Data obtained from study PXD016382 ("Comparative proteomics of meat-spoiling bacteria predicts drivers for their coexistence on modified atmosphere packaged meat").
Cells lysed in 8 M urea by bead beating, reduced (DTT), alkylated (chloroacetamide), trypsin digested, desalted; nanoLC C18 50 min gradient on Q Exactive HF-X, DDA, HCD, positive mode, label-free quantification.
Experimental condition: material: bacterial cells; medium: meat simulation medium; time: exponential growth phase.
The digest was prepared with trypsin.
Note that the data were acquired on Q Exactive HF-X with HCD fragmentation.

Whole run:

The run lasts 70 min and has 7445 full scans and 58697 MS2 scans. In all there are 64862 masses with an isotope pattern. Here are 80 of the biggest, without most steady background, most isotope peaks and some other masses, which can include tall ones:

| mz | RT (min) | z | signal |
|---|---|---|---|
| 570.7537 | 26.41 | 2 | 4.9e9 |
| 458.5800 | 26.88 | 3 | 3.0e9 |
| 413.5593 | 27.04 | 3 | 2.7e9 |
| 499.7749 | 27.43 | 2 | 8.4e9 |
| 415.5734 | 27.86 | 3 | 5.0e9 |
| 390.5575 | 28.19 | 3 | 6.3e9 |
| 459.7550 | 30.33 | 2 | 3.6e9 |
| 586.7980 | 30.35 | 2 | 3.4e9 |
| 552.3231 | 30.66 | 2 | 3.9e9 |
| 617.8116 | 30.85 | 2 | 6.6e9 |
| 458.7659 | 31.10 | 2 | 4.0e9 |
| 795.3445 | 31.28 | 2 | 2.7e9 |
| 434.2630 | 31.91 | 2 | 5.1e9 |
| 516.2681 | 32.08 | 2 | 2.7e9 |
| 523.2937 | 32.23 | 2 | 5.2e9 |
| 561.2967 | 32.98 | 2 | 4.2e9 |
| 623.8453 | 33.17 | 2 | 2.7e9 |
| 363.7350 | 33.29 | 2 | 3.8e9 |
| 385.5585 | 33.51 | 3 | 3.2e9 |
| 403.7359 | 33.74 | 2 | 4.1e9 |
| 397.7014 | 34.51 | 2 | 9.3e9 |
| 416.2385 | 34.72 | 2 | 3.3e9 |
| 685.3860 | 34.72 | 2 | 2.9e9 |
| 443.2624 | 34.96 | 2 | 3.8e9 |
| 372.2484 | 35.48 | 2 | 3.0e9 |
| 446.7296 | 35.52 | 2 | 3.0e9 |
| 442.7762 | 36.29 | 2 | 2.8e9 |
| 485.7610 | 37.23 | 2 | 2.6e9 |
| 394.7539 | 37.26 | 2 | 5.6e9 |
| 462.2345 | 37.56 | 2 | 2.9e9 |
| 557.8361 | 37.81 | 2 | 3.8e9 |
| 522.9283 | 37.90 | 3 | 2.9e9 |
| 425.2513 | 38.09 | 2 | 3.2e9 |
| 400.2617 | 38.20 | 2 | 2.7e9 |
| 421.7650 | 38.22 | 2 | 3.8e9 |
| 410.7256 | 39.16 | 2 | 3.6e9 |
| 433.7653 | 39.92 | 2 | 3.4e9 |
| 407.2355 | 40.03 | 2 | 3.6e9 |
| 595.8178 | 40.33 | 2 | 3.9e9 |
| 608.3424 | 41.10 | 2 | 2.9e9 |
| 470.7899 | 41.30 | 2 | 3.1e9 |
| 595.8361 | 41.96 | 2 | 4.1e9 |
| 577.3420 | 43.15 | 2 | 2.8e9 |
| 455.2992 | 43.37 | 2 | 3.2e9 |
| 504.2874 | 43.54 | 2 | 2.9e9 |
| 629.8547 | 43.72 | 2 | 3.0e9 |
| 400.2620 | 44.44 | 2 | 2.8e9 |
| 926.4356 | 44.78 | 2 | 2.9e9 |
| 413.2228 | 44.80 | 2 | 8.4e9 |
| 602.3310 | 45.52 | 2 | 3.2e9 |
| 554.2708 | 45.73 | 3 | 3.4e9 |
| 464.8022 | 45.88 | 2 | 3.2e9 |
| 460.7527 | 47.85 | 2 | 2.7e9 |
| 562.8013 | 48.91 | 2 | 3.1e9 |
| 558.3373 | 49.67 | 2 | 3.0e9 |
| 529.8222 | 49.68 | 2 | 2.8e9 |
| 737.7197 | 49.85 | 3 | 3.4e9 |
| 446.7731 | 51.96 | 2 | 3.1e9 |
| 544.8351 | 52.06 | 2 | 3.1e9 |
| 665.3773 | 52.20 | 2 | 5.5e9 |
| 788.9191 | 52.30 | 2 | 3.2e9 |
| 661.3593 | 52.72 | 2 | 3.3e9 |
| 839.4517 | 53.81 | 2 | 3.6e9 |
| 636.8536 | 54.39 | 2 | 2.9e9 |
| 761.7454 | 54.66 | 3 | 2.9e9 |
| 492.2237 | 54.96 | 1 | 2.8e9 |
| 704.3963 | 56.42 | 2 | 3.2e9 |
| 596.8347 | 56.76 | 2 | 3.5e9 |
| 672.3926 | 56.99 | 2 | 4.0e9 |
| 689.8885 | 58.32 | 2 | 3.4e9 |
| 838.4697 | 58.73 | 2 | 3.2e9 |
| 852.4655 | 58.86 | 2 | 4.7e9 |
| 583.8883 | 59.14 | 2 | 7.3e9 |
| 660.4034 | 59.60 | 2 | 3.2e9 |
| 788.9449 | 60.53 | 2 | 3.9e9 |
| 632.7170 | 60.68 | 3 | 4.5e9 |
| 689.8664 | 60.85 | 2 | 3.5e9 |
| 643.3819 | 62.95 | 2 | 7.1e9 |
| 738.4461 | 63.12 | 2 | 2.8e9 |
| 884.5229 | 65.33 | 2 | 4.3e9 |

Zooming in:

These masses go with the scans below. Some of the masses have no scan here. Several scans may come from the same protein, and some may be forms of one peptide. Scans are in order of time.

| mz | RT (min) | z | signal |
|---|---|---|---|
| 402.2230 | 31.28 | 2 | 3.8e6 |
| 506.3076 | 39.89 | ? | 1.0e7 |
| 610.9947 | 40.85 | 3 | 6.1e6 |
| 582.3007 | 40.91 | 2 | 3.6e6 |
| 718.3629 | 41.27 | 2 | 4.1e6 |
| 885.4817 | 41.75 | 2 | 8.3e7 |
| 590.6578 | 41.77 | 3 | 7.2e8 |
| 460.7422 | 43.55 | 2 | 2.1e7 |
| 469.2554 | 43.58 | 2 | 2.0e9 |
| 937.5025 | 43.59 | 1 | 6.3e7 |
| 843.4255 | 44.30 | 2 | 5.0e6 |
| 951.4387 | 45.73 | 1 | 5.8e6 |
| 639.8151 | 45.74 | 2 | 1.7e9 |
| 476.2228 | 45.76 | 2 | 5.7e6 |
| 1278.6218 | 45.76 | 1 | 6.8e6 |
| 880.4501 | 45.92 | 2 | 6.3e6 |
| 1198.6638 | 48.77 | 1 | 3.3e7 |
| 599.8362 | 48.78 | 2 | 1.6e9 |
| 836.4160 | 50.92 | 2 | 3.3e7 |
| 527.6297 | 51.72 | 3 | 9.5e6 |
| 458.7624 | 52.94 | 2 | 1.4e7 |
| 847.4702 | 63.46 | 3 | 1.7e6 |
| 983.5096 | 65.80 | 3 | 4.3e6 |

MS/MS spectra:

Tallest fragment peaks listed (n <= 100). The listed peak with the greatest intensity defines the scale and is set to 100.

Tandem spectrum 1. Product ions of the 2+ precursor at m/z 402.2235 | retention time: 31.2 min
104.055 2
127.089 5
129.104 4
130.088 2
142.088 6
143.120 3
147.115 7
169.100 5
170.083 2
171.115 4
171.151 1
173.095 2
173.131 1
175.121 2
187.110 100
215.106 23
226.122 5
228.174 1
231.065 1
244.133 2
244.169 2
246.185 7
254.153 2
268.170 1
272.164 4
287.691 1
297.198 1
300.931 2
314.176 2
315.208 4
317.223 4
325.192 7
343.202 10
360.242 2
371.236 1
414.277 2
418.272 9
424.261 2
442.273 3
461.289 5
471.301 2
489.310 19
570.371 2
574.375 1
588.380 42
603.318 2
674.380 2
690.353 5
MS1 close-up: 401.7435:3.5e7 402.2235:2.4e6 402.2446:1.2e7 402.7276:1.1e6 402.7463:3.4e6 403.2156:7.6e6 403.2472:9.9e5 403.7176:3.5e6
Possible sequences:
* ISADLER (confidence 90%)
Annotation: 690.353 y6, 272.164 b3, 175.121 y1, 254.153 b3-H2O, 244.169 a3, 603.318 y5, 173.131 a2

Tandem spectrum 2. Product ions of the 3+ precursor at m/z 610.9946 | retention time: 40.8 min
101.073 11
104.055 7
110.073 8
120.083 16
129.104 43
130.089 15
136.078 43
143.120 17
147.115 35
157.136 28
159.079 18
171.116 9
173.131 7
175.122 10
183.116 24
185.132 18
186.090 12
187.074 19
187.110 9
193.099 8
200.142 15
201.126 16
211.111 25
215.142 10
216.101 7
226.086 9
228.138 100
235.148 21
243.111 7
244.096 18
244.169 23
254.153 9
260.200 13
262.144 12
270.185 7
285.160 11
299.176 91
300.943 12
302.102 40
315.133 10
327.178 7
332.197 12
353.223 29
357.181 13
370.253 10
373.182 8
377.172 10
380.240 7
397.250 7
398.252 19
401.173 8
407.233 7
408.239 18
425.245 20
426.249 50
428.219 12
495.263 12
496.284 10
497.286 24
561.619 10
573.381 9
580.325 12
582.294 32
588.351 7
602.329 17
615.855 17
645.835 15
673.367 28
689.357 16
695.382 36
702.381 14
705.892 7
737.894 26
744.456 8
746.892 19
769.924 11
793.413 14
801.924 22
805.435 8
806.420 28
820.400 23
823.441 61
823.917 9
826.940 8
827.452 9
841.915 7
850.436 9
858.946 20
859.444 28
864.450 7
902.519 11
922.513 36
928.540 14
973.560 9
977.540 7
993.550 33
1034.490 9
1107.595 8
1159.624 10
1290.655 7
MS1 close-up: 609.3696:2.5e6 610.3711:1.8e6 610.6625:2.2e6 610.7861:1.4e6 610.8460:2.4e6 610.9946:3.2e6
Possible sequences:
* LANEIMDAANNTGAAVKK (confidence 99%)
Annotation: 299.176 b3, 129.104 y1-H2O, 147.115 y1, 157.136 a2, 859.444 y17++, 185.132 b2, 645.835 y13++, 130.089 y1-NH3, 702.381 y14++, 428.219 b4, 902.519 y9, 1159.624 y12, 823.917 y16++, 973.560 y10, 850.436 y17-H2O++, 573.381 y6, 1290.655 y13, 104.055 imm M

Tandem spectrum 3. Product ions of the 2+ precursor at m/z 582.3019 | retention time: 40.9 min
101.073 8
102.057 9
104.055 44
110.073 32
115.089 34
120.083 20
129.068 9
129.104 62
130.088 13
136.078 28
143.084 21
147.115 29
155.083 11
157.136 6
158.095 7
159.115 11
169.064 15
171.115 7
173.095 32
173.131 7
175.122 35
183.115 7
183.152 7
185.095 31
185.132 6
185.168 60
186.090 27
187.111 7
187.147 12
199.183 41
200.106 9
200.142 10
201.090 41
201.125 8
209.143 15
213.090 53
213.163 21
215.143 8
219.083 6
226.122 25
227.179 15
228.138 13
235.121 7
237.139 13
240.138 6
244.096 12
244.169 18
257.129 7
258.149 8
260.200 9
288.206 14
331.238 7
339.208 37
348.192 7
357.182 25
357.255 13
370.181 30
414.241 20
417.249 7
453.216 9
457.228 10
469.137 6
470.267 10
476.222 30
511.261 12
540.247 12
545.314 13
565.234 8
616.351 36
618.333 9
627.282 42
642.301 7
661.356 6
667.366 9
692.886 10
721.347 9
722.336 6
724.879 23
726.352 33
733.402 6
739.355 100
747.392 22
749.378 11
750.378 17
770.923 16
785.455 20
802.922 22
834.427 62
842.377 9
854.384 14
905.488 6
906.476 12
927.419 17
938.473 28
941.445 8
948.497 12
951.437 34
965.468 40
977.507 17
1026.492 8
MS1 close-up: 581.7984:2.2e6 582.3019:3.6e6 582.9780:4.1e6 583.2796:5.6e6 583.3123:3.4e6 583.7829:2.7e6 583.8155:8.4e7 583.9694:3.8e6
Possible sequences:
* VLPDPMYNSK (confidence 99%)
Annotation: 739.355 y6, 129.104 y1-H2O, 185.168 a2, 104.055 imm M, 951.437 y8, 370.181 y6++, 476.222 y8++, 147.115 y1, 136.078 imm Y, 213.163 b2, 854.384 y7, 130.088 y1-NH3, 511.261 y4, 721.347 y6-H2O, 348.192 y3, 642.301 y5

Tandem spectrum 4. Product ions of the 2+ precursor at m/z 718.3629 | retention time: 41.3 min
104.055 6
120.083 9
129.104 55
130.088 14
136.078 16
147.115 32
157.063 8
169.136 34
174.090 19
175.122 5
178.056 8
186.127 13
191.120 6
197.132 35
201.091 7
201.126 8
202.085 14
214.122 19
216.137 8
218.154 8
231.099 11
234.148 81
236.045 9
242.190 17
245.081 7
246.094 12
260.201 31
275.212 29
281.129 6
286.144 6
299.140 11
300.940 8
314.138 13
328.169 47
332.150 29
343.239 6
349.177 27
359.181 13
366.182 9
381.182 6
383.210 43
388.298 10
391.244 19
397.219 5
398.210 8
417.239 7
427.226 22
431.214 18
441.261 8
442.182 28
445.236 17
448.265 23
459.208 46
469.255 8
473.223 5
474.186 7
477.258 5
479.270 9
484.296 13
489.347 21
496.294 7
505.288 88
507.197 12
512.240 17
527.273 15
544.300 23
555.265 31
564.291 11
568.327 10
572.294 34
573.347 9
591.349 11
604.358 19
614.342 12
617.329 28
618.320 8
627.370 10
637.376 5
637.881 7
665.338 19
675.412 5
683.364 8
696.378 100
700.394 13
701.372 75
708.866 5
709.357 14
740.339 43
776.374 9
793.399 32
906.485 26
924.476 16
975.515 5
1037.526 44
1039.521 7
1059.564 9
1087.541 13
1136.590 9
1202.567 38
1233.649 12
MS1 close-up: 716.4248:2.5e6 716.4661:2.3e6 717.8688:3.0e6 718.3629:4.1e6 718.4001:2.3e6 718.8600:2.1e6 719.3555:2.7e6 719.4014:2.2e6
Possible sequences:
* RDVLPDPMYN(+0.98)SK (confidence 99%)
Annotation: 696.378 b6, 234.148 y2, 129.104 y1-H2O, 740.339 y6, 1202.567 b10, 147.115 y1, 332.150 y3-NH3, 349.177 y3, 512.240 y4, 924.476 b8, 136.078 imm Y, 709.357 parent-H2O++, 130.088 y1-NH3, 484.296 b4, 1087.541 b9, 507.197 DPMY internal, 216.137 y2-H2O, 104.055 imm M, 397.219 b7++

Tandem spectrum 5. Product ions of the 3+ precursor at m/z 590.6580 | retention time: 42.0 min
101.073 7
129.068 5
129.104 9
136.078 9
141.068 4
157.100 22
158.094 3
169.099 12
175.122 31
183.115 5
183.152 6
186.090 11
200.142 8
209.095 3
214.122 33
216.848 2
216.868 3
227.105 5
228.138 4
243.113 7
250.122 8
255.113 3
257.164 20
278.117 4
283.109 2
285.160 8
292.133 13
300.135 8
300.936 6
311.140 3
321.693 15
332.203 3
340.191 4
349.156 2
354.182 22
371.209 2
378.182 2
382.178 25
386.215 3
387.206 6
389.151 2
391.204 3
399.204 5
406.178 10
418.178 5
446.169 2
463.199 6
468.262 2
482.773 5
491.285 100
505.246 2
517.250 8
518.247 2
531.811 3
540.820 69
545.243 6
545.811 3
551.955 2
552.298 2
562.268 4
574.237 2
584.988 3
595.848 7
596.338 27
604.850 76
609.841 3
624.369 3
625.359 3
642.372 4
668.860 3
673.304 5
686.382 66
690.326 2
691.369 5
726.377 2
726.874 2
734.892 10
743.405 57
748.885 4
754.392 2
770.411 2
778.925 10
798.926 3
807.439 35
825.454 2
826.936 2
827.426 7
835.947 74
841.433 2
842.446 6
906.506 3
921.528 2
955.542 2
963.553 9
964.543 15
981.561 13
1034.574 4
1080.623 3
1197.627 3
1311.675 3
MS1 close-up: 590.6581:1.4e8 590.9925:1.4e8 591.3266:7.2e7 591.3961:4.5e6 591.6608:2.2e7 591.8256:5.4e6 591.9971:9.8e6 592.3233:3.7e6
Possible sequences:
* VGGANYQVPIEVRPDR (confidence 99%)
Annotation: 491.285 y8++, 604.850 y10++, 835.947 y15++, 540.820 y9++, 686.382 y11++, 743.405 y12++, 807.439 y14++, 214.122 b3, 175.122 y1, 596.338 y10-NH3++, 382.178 b5-NH3, 157.100 b2, 257.164 a4, 321.693 y5++, 964.543 y8-NH3, 292.133 YQ internal, 981.561 y8, 186.090 AN internal, 778.925 y13++, 406.178 NYQ internal, 734.892 y12-NH3++, 136.078 imm Y, 963.553 y8-H2O, 129.104 a2, 300.135 GGAN internal, 250.122 NY-CO internal, 285.160 b4, 200.142 QV-CO internal, 595.848 y10-H2O++, 243.113 GAN internal, 827.426 y15-NH3++, 101.073 imm Q, 387.206 y3, 545.243 b6-NH3, 482.773 y8-NH3++, 129.068 GA internal, 399.204 b5, 673.304 b7-NH3, 340.191 PIE internal, 642.372 y5, 228.138 QV internal, 278.117 NY internal, 562.268 b6, 1080.623 y9, 531.811 y9-H2O++, 386.215 y6++, 798.926 y14-NH3++, 624.369 y5-H2O, 391.204 YQV internal, 158.094 y1-NH3, 754.392 y6-NH3, 371.209 a5, 349.156 ANY internal, 826.936 y15-H2O++, 505.246 NYQV internal, 468.262 VRPD internal, 690.326 b7, 770.411 y13-NH3++

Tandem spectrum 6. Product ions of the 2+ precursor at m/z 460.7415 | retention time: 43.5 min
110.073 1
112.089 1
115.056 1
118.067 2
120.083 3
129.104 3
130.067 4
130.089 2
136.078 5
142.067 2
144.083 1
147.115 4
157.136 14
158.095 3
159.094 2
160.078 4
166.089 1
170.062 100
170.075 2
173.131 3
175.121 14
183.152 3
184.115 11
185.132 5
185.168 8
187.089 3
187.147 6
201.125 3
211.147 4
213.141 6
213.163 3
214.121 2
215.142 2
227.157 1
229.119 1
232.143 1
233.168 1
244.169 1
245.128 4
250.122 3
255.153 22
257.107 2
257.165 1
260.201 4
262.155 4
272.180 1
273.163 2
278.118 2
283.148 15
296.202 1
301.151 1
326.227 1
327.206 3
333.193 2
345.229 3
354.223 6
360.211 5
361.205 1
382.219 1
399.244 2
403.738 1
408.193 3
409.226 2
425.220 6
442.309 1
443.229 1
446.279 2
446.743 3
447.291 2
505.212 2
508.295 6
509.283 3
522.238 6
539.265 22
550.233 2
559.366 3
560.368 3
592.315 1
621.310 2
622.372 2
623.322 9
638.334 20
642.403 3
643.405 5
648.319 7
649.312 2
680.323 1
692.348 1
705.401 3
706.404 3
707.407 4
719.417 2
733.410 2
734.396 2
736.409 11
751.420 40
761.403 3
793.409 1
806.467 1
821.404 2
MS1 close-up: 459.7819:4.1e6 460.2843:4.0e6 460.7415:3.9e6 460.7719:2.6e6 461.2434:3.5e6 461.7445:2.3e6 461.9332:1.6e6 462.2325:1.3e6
Possible sequences: unassigned

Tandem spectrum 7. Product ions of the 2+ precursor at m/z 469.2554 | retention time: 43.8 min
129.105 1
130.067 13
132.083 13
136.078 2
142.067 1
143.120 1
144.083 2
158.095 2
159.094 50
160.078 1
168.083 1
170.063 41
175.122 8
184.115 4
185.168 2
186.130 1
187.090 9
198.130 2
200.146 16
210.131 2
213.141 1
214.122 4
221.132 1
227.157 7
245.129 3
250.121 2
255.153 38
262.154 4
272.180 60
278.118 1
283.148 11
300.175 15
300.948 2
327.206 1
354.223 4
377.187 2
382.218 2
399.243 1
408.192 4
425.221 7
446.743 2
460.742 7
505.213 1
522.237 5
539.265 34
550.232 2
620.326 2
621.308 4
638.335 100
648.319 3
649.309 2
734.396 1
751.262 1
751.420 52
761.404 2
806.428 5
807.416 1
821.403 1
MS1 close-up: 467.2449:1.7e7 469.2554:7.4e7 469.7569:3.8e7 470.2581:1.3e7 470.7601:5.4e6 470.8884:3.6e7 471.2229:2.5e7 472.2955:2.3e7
Possible sequences:
* WLVNYSR (confidence 99%)
Annotation: 638.335 y5, 272.180 a2, 751.420 y6, 159.094 imm W, 539.265 y4, 300.175 b2, 175.122 y1, 425.221 y3, 460.742 parent-NH3++, 522.237 y4-NH3, 408.192 y3-NH3, 262.154 y2, 214.122 VN internal, 621.308 y5-NH3, 245.129 y2-NH3, 158.095 y1-NH3, 136.078 imm Y, 620.326 y5-H2O, 250.121 NY-CO internal, 377.187 VNY internal, 734.396 y6-NH3, 278.118 NY internal, 399.243 b3, 327.206 LVN internal

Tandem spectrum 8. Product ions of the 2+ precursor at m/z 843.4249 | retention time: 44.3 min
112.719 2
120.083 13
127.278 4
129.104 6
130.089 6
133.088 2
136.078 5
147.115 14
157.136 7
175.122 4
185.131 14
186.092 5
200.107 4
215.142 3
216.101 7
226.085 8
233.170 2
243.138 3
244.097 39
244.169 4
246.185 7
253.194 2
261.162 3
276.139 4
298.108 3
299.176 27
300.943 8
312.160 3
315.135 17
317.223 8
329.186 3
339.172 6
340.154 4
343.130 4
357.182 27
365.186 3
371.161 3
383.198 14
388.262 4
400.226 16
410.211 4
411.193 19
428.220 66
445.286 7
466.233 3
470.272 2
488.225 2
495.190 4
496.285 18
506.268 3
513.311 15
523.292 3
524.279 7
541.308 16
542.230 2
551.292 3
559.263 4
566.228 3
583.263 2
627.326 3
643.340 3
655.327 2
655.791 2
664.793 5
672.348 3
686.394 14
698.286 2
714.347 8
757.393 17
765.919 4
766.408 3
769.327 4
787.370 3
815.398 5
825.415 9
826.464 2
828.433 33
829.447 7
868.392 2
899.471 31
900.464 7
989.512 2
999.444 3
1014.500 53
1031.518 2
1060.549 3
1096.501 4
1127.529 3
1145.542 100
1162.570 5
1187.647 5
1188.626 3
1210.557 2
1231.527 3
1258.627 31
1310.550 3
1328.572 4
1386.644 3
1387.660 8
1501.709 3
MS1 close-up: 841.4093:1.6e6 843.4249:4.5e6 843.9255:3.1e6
Possible sequences:
* LANEIMDAANN(-17.03)TGAAVK (confidence 50%)
* LANEIMDAAN(-17.03)NTGAAVK (confidence 25%)
Positional isomers that this scan does not fully resolve.
Annotation (best match): 1145.542 y12, 428.220 b4, 1014.500 y11, 244.097 NE internal, 828.433 y9, 1258.627 y13, 899.471 y10, 299.176 b3, 357.182 NEI internal, 411.193 b4-NH3, 757.393 y8, 315.135 ANE internal, 541.308 b5, 400.226 a4, 513.311 a5, 147.115 y1, 185.131 b2, 317.223 y3, 226.085 NE-H2O internal, 1387.660 y14, 157.136 a2, 246.185 y2, 524.279 b5-NH3, 216.101 NE-CO internal, 445.286 y5, 129.104 y1-H2O, 130.089 y1-NH3, 339.172 NEI-H2O internal, 186.092 AN internal, 410.211 b4-H2O, 388.262 y4, 200.107 GAA internal, 215.142 EI-CO internal, 672.348 b6, 523.292 b5-H2O, 243.138 EI internal, 1127.529 y12-H2O, 787.370 b7, 1501.709 y15, 488.225 NEIM internal, 655.327 b6-NH3

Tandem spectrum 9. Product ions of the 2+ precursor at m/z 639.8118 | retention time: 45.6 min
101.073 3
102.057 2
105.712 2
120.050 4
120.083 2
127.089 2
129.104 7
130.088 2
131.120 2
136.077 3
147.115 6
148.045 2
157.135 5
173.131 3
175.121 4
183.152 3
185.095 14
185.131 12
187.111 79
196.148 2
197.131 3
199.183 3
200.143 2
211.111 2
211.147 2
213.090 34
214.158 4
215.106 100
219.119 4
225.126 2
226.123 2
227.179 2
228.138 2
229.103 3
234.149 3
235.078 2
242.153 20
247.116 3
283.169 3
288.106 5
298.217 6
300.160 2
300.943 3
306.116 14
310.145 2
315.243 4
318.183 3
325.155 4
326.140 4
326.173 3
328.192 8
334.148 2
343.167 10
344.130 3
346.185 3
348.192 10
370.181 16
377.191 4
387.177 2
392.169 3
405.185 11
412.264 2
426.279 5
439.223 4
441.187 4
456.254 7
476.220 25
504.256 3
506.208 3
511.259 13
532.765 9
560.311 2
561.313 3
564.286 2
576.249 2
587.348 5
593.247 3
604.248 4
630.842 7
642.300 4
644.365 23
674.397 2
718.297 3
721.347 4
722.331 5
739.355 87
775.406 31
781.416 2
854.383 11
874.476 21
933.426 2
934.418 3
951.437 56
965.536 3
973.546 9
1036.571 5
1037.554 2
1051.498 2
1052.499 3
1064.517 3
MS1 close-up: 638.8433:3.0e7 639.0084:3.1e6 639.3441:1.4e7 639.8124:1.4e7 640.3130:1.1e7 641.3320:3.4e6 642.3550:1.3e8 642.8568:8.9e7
Compared with scan 3, the neutral mass is about 115.02 Da heavier. Shared peaks include scan 3's y3, y4, y5, y6, y6++, y7, y8 and y8++. Moved by the same mass: that scan's b2 to 328.192 (b3 here).
Possible sequences:
* DVLPDPMYNSK (confidence 90%)
Annotation: 215.106 b2, 739.355 y6, 187.111 a2, 951.437 y8, 213.090 PD internal, 476.220 y8++, 370.181 y6++, 185.095 PD-CO internal, 511.259 y4, 854.383 y7, 348.192 y3, 532.765 y9++, 328.192 b3, 129.104 y1-H2O, 147.115 y1, 722.331 y6-NH3, 721.347 y6-H2O, 642.300 y5, 441.187 PDPM internal, 604.248 PDPMY internal, 392.169 PMY internal, 1064.517 y9, 934.418 y8-NH3, 326.173 LPD internal, 183.152 LP-CO internal, 229.103 PM internal, 234.149 y2, 136.077 imm Y, 344.130 DPM internal, 718.297 PDPMYN internal, 593.247 PMYNS internal, 310.145 PDP internal, 933.426 y8-H2O, 130.088 y1-NH3, 211.147 LP internal

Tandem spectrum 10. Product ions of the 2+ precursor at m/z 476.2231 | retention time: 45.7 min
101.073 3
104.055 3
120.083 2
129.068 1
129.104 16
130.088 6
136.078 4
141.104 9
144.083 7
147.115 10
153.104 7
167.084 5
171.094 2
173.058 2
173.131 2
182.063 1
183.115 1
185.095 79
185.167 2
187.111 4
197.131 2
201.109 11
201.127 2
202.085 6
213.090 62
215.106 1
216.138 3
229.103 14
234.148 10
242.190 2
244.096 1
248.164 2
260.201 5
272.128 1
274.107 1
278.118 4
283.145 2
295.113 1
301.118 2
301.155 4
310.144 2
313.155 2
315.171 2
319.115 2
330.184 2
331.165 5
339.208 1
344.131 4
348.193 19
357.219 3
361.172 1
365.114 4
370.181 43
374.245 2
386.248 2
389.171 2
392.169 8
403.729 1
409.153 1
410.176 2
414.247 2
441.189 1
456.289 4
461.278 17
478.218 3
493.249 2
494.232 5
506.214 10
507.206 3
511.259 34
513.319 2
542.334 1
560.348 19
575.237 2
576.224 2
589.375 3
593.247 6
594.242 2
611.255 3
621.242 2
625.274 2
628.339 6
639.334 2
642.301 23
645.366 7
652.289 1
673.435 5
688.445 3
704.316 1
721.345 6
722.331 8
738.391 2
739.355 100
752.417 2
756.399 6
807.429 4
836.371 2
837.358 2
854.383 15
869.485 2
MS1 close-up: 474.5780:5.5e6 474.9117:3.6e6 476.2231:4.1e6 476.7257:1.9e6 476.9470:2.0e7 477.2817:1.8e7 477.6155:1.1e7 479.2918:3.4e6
Compared with scan 3, the neutral mass is about 212.16 Da lighter. Recurring here: that scan's y1, y3, y4, y5, y6, y6++ and y7.
Possible sequences:
* PDPMYNSK (confidence 99%)
Annotation: 739.355 y6, 185.095 a2, 213.090 b2, 370.181 y6++, 511.259 y4, 642.301 y5, 348.193 y3, 129.104 y1-H2O, 854.383 y7, 229.103 PM internal, 201.109 PM-CO internal, 234.148 y2, 147.115 y1, 506.214 PMYN internal, 722.331 y6-NH3, 392.169 PMY internal, 721.345 y6-H2O, 202.085 NS internal, 593.247 PMYNS internal, 130.088 y1-NH3, 331.165 y3-NH3, 494.232 y4-NH3, 136.078 imm Y, 278.118 YN internal, 344.131 DPM internal, 104.055 imm M, 216.138 y2-H2O, 310.144 b3, 330.184 y3-H2O, 625.274 y5-NH3, 836.371 y7-H2O, 493.249 y4-H2O, 837.358 y7-NH3, 441.189 b4, 295.113 MY internal, 361.172 y6-H2O++

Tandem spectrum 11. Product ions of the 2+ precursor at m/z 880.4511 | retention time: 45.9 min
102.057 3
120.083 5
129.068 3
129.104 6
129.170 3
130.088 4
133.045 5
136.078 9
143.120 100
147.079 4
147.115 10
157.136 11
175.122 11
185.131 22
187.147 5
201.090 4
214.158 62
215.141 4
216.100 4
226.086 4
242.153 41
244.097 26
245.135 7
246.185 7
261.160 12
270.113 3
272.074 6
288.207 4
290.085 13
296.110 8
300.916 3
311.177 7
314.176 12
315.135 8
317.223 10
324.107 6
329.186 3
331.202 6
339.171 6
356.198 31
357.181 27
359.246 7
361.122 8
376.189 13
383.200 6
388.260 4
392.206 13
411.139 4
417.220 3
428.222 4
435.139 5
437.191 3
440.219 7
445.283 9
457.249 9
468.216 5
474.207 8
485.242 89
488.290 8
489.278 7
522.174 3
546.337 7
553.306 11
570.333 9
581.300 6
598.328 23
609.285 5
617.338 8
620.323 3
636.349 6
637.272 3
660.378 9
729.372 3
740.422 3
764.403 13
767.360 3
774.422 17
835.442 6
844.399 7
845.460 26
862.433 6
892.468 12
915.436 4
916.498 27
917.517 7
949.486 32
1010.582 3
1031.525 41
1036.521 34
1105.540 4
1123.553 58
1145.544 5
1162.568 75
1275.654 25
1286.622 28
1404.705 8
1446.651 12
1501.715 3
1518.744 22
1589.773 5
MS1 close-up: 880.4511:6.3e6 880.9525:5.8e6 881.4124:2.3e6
Possible sequences:
* (+57.02)-LANEIMDAANNTGAAVK (confidence 60%)
Annotation: 143.120 a1, 485.242 b4, 1162.568 y12, 214.158 a2, 242.153 b2, 1031.525 y11, 356.198 b3, 357.181 NEI internal, 916.498 y10, 244.097 NE internal, 845.460 y9, 1275.654 y13, 598.328 b5, 1518.744 y15, 774.422 y8, 147.115 y1, 317.223 y3, 445.283 y5, 660.378 y7, 570.333 a5, 457.249 a4, 1404.705 y14, 315.135 ANE internal, 546.337 y6, 245.135 IM internal, 844.399 b7, 246.185 y2, 339.171 b3-NH3, 581.300 b5-NH3, 129.104 y1-H2O, 1145.544 y12-NH3, 1589.773 y16, 468.216 b4-NH3, 226.086 NE-H2O internal, 216.100 NT internal, 388.260 y4, 428.222 ANEI internal, 915.436 b8, 130.088 y1-NH3, 129.068 GA internal, 102.057 imm E, 729.372 b6, 1501.715 y15-NH3

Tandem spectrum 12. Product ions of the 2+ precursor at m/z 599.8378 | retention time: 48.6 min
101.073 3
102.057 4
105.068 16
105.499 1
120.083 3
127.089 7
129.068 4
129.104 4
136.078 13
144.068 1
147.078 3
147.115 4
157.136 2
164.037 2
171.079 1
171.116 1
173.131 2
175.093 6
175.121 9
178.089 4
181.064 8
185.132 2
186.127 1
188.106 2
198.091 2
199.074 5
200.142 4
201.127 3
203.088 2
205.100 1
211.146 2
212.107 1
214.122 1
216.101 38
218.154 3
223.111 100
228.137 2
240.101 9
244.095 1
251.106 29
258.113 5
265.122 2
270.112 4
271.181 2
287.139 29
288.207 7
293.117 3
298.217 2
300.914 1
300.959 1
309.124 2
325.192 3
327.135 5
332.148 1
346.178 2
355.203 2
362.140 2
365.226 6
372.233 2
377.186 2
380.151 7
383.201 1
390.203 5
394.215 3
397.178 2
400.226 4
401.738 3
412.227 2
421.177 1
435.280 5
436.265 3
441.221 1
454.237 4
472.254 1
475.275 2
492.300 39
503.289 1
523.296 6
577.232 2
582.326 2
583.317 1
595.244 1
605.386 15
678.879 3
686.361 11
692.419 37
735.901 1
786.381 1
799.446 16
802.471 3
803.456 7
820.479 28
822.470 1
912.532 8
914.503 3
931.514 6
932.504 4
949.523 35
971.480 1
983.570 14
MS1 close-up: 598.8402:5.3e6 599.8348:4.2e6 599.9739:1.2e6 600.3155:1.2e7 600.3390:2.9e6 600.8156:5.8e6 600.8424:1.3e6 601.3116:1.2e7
Possible sequences:
* SQAILYSAFAK (confidence 99%)
Annotation: 216.101 b2, 287.139 b3, 799.446 y7, 983.570 y9, 136.078 imm Y, 686.361 y6, 912.532 y8, 523.296 y5, 365.226 y3, 199.074 b2-NH3, 129.104 y1-H2O, 400.226 b4, 270.112 b3-NH3, 200.142 y2-H2O, 147.115 y1, 218.154 y2, 201.127 y2-NH3, 101.073 imm Q, 436.265 y4, 120.083 imm F, 372.233 a4, 198.091 b2-H2O, 188.106 a2, 377.186 SAFA internal, 298.217 AIL internal, 383.201 b4-NH3
Apparently also in the isolation window: SYEQSIGFLR (2+), giving 175.121 y1, 251.106 b2, 288.207 y2, 380.151 b3, 435.280 y3, 492.300 y4, 595.244 b5, 605.386 y5, 692.419 y6, 820.479 y7, 949.523 y8

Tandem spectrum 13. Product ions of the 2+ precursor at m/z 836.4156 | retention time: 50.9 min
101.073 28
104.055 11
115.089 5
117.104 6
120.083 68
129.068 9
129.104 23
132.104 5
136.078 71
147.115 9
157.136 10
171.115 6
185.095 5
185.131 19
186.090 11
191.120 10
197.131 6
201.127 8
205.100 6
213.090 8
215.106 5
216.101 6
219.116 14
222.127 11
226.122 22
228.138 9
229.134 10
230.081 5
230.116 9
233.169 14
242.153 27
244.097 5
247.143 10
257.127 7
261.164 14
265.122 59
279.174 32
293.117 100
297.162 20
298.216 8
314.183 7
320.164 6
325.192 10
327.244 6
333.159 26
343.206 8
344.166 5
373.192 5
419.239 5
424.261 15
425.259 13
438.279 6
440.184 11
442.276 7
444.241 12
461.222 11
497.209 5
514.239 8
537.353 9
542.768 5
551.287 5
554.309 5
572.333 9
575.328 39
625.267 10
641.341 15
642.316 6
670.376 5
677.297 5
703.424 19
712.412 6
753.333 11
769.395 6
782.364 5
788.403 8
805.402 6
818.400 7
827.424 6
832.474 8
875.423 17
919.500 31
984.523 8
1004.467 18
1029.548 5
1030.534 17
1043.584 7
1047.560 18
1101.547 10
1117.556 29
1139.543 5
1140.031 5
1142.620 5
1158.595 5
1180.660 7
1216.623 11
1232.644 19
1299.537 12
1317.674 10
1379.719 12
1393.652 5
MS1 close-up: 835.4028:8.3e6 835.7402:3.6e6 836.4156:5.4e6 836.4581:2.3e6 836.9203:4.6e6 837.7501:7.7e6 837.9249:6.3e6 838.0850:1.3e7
Possible sequences:
* YEFGQQSEKPQAFL (confidence 99%)
Annotation: 293.117 b2, 136.078 imm Y, 120.083 imm F, 265.122 a2, 575.328 y5, 279.174 y2, 919.500 y8, 101.073 imm Q, 333.159 FGQ internal, 226.122 PQ internal, 297.162 PQA internal, 1232.644 y11, 703.424 y6, 1047.560 y9, 1030.534 y9-NH3, 219.116 AF internal, 261.164 y2-H2O, 425.259 KPQA internal, 1379.719 y12, 186.090 GQ internal, 440.184 b3, 461.222 FGQQ internal, 753.333 b6, 229.134 QQ-CO internal, 191.120 AF-CO internal, 625.267 b5, 832.474 y7, 257.127 QQ internal, 205.100 FG internal, 216.101 QS internal, 1029.548 y9-H2O, 132.104 y1, 1158.595 y10-NH3, 497.209 b4, 1393.652 b12

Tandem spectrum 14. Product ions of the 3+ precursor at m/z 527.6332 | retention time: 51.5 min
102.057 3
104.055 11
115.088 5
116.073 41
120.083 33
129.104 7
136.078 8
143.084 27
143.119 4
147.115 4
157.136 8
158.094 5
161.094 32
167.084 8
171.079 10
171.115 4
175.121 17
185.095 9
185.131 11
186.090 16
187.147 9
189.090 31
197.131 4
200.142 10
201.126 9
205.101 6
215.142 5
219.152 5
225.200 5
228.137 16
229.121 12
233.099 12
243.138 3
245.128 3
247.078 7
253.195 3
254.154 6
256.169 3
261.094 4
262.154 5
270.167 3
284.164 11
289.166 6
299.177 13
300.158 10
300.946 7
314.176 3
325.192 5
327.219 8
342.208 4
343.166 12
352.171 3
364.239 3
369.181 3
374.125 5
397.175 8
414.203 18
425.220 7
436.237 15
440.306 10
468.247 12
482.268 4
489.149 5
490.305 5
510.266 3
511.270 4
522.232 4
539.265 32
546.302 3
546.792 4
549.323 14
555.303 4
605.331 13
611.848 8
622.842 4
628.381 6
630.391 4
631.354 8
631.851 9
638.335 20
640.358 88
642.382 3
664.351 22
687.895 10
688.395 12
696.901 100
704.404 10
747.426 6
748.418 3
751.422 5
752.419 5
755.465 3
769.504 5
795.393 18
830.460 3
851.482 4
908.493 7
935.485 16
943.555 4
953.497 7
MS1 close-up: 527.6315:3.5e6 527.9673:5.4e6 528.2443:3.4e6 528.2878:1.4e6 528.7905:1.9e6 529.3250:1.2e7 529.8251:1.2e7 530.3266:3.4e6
Relative to scan 7, this peptide measures about 643.38 Da heavier. Recurring here: scan 7's y1, y2, y3, y4, y5 and y6. Shifted by that mass: scan 7's b2 to 943.555 (b8 here).
Possible sequences:
* STLGLRW(+15.99)LVNYSR (confidence 90%)
Annotation: 696.901 y11++, 640.358 y10++, 161.094 a2, 539.265 y4, 189.090 b2, 638.335 y5, 175.121 y1, 935.485 y7-H2O, 688.395 y11-H2O++ 13C, 468.247 y7-H2O++, 284.164 b3-H2O, 171.079 b2-H2O, 440.306 LGLR internal, 687.895 y11-H2O++, 187.147 TL-CO internal, 631.851 y10-H2O++ 13C, 631.354 y10-H2O++, 136.078 imm Y, 327.219 GLR internal, 611.848 y9++, 425.220 y3, 953.497 y7, 628.381 b6, 747.426 y12++, 215.142 TL internal, 751.422 y6, 262.154 y2, 158.094 y1-NH3, 197.131 TL-H2O internal, 143.119 LG-CO internal, 546.792 y8-NH3++, 555.303 y8++, 171.115 LG internal, 943.555 b8, 245.128 y2-NH3, 830.460 b7, 546.302 y8-H2O++

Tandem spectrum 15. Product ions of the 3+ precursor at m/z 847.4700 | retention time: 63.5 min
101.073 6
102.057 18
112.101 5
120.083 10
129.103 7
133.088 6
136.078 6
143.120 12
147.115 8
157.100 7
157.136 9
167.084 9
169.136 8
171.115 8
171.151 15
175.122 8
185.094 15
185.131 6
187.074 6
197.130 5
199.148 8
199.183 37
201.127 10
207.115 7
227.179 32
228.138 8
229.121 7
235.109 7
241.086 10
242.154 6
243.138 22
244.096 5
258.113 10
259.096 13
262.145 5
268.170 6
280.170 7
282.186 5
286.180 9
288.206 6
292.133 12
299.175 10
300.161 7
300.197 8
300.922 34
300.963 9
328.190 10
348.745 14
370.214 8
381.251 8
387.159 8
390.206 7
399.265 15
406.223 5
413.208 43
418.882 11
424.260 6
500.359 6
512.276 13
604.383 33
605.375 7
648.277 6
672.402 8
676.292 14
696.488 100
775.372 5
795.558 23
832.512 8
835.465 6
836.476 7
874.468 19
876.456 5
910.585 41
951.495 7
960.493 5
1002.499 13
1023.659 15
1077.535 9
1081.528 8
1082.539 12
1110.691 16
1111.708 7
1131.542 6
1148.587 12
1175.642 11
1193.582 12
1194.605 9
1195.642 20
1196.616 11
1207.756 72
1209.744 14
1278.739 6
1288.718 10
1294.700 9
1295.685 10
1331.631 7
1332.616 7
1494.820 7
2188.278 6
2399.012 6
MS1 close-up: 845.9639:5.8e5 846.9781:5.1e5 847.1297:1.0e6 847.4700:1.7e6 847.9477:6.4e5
Possible sequences:
* LIMTDSGGVQEEAPSLDVPVLVLR at M+2 (confidence 99%)
Annotation: 696.488 y6, 1207.756 y11, 413.208 PSLD internal, 910.585 y8, 199.183 a2, 604.383 y11++, 227.179 b2, 795.558 y7, 102.057 imm E, 1110.691 y10, 1023.659 y9, 348.745 y6++, 512.276 PSLDV internal, 1002.499 b10, 328.190 LDV internal, 175.122 y1, 1331.631 b13, 1131.542 b11, 101.073 imm Q, 500.359 y4, 288.206 y2, 775.372 b8

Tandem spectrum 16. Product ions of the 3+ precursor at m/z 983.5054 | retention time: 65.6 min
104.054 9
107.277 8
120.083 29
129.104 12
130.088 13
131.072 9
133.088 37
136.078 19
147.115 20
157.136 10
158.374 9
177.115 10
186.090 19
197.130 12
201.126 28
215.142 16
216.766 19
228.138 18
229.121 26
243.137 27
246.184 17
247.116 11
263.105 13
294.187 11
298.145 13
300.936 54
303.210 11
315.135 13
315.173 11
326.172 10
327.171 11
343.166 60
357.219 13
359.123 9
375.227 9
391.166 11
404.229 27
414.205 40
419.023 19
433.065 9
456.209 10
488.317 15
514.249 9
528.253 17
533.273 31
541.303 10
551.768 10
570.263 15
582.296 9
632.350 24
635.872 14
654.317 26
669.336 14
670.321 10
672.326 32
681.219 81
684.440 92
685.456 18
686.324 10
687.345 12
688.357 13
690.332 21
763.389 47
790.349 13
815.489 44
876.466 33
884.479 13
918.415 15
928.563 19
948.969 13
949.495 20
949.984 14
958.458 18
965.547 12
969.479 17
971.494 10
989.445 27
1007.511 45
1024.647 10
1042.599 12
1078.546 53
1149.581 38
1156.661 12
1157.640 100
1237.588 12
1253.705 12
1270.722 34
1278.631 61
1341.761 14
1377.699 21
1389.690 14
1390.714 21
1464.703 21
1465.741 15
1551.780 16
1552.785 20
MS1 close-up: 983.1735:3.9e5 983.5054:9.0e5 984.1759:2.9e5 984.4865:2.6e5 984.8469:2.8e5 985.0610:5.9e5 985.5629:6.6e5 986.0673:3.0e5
Possible sequences:
* IESTTGTPAMEVFDQAIN(+0.98)NIMPVLEVK (confidence 85%)
* IESTTGTPAMEVFDQAINN(+0.98)IMPVLEVK (confidence 15%)
Positional isomers that this scan does not fully resolve.
Annotation (best match): 1157.640 y10, 684.440 y6, 343.166 IN(+0.98)N internal, 815.489 y7, 414.205 AIN(+0.98)N internal, 1270.722 y11, 672.326 b7-H2O, 120.083 imm F, 243.137 b2, 690.332 b7, 147.115 y1, 928.563 y8, 528.253 PAMEV internal, 246.184 y2, 215.142 a2, 488.317 y4, 1341.761 y12, 635.872 y11++, 130.088 y1-NH3, 315.135 DQA internal, 357.219 y3-H2O, 129.104 y1-H2O, 1042.599 y9, 1253.705 y11-NH3, 391.166 FDQ internal, 327.171 GTPA internal, 514.249 b5-H2O, 104.054 imm M, 375.227 y3

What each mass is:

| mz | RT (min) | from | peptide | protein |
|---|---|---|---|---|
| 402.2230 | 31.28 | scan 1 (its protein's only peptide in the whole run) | ISADLER | phoU (rests on one peptide) |
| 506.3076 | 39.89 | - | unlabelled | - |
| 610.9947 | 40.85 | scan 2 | LANEIMDAANNTGAAVKK | rpsG |
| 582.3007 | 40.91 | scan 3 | VLPDPMYNSK | rpsG |
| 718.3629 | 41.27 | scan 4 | RDVLPDPMYN(+0.98)SK | rpsG |
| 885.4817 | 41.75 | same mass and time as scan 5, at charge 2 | VGGANYQVPIEVRPDR | rpsG |
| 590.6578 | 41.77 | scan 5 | VGGANYQVPIEVRPDR | rpsG |
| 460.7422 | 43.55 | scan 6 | unlabelled | - |
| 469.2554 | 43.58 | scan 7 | WLVNYSR | rpsG |
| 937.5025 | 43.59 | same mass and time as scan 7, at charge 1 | WLVNYSR | rpsG |
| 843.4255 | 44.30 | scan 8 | LANEIMDAANN(-17.03)TGAAVK (only a guess) | rpsG, if the peptide is right |
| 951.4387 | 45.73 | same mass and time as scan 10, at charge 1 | PDPMYNSK | rpsG |
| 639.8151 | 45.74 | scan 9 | DVLPDPMYNSK | rpsG |
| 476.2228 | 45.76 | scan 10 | PDPMYNSK | rpsG |
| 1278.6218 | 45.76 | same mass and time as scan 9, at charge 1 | DVLPDPMYNSK | rpsG |
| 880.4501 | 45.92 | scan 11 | (+57.02)-LANEIMDAANNTGAAVK (uncertain) | rpsG, if the peptide is right |
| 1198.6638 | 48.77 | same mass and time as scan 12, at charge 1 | SQAILYSAFAK | rpsG |
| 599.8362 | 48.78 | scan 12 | SQAILYSAFAK | rpsG |
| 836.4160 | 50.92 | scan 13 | YEFGQQSEKPQAFL | mnaA |
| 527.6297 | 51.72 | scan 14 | STLGLRW(+15.99)LVNYSR | rpsG |
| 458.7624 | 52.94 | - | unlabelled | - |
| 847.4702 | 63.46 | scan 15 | LIMTDSGGVQEEAPSLDVPVLVLR at M+2 | mnaA |
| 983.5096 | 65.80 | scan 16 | IESTTGTPAMEVFDQAIN(+0.98)NIMPVLEVK (site uncertain) | rpsG |

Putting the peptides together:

- Scans 2, 3, 4, 5, 7, 9, 10, 12, 14 and 16: 10 peptides of Small ribosomal subunit protein uS7 (rpsG, A0A1D2LJ94). These scans cover residues 10-21, 39-76, 80-95, 97-109 and 120-137 of its 156 residues. Scans 8 and 11 may belong here too.
- Scans 13 and 15: 2 peptides of UDP-N-acetylglucosamine 2-epimerase (non-hydrolyzing) (mnaA, A0A2X0PVK8). These scans cover residues 303-326 and 389-402 of its 402 residues.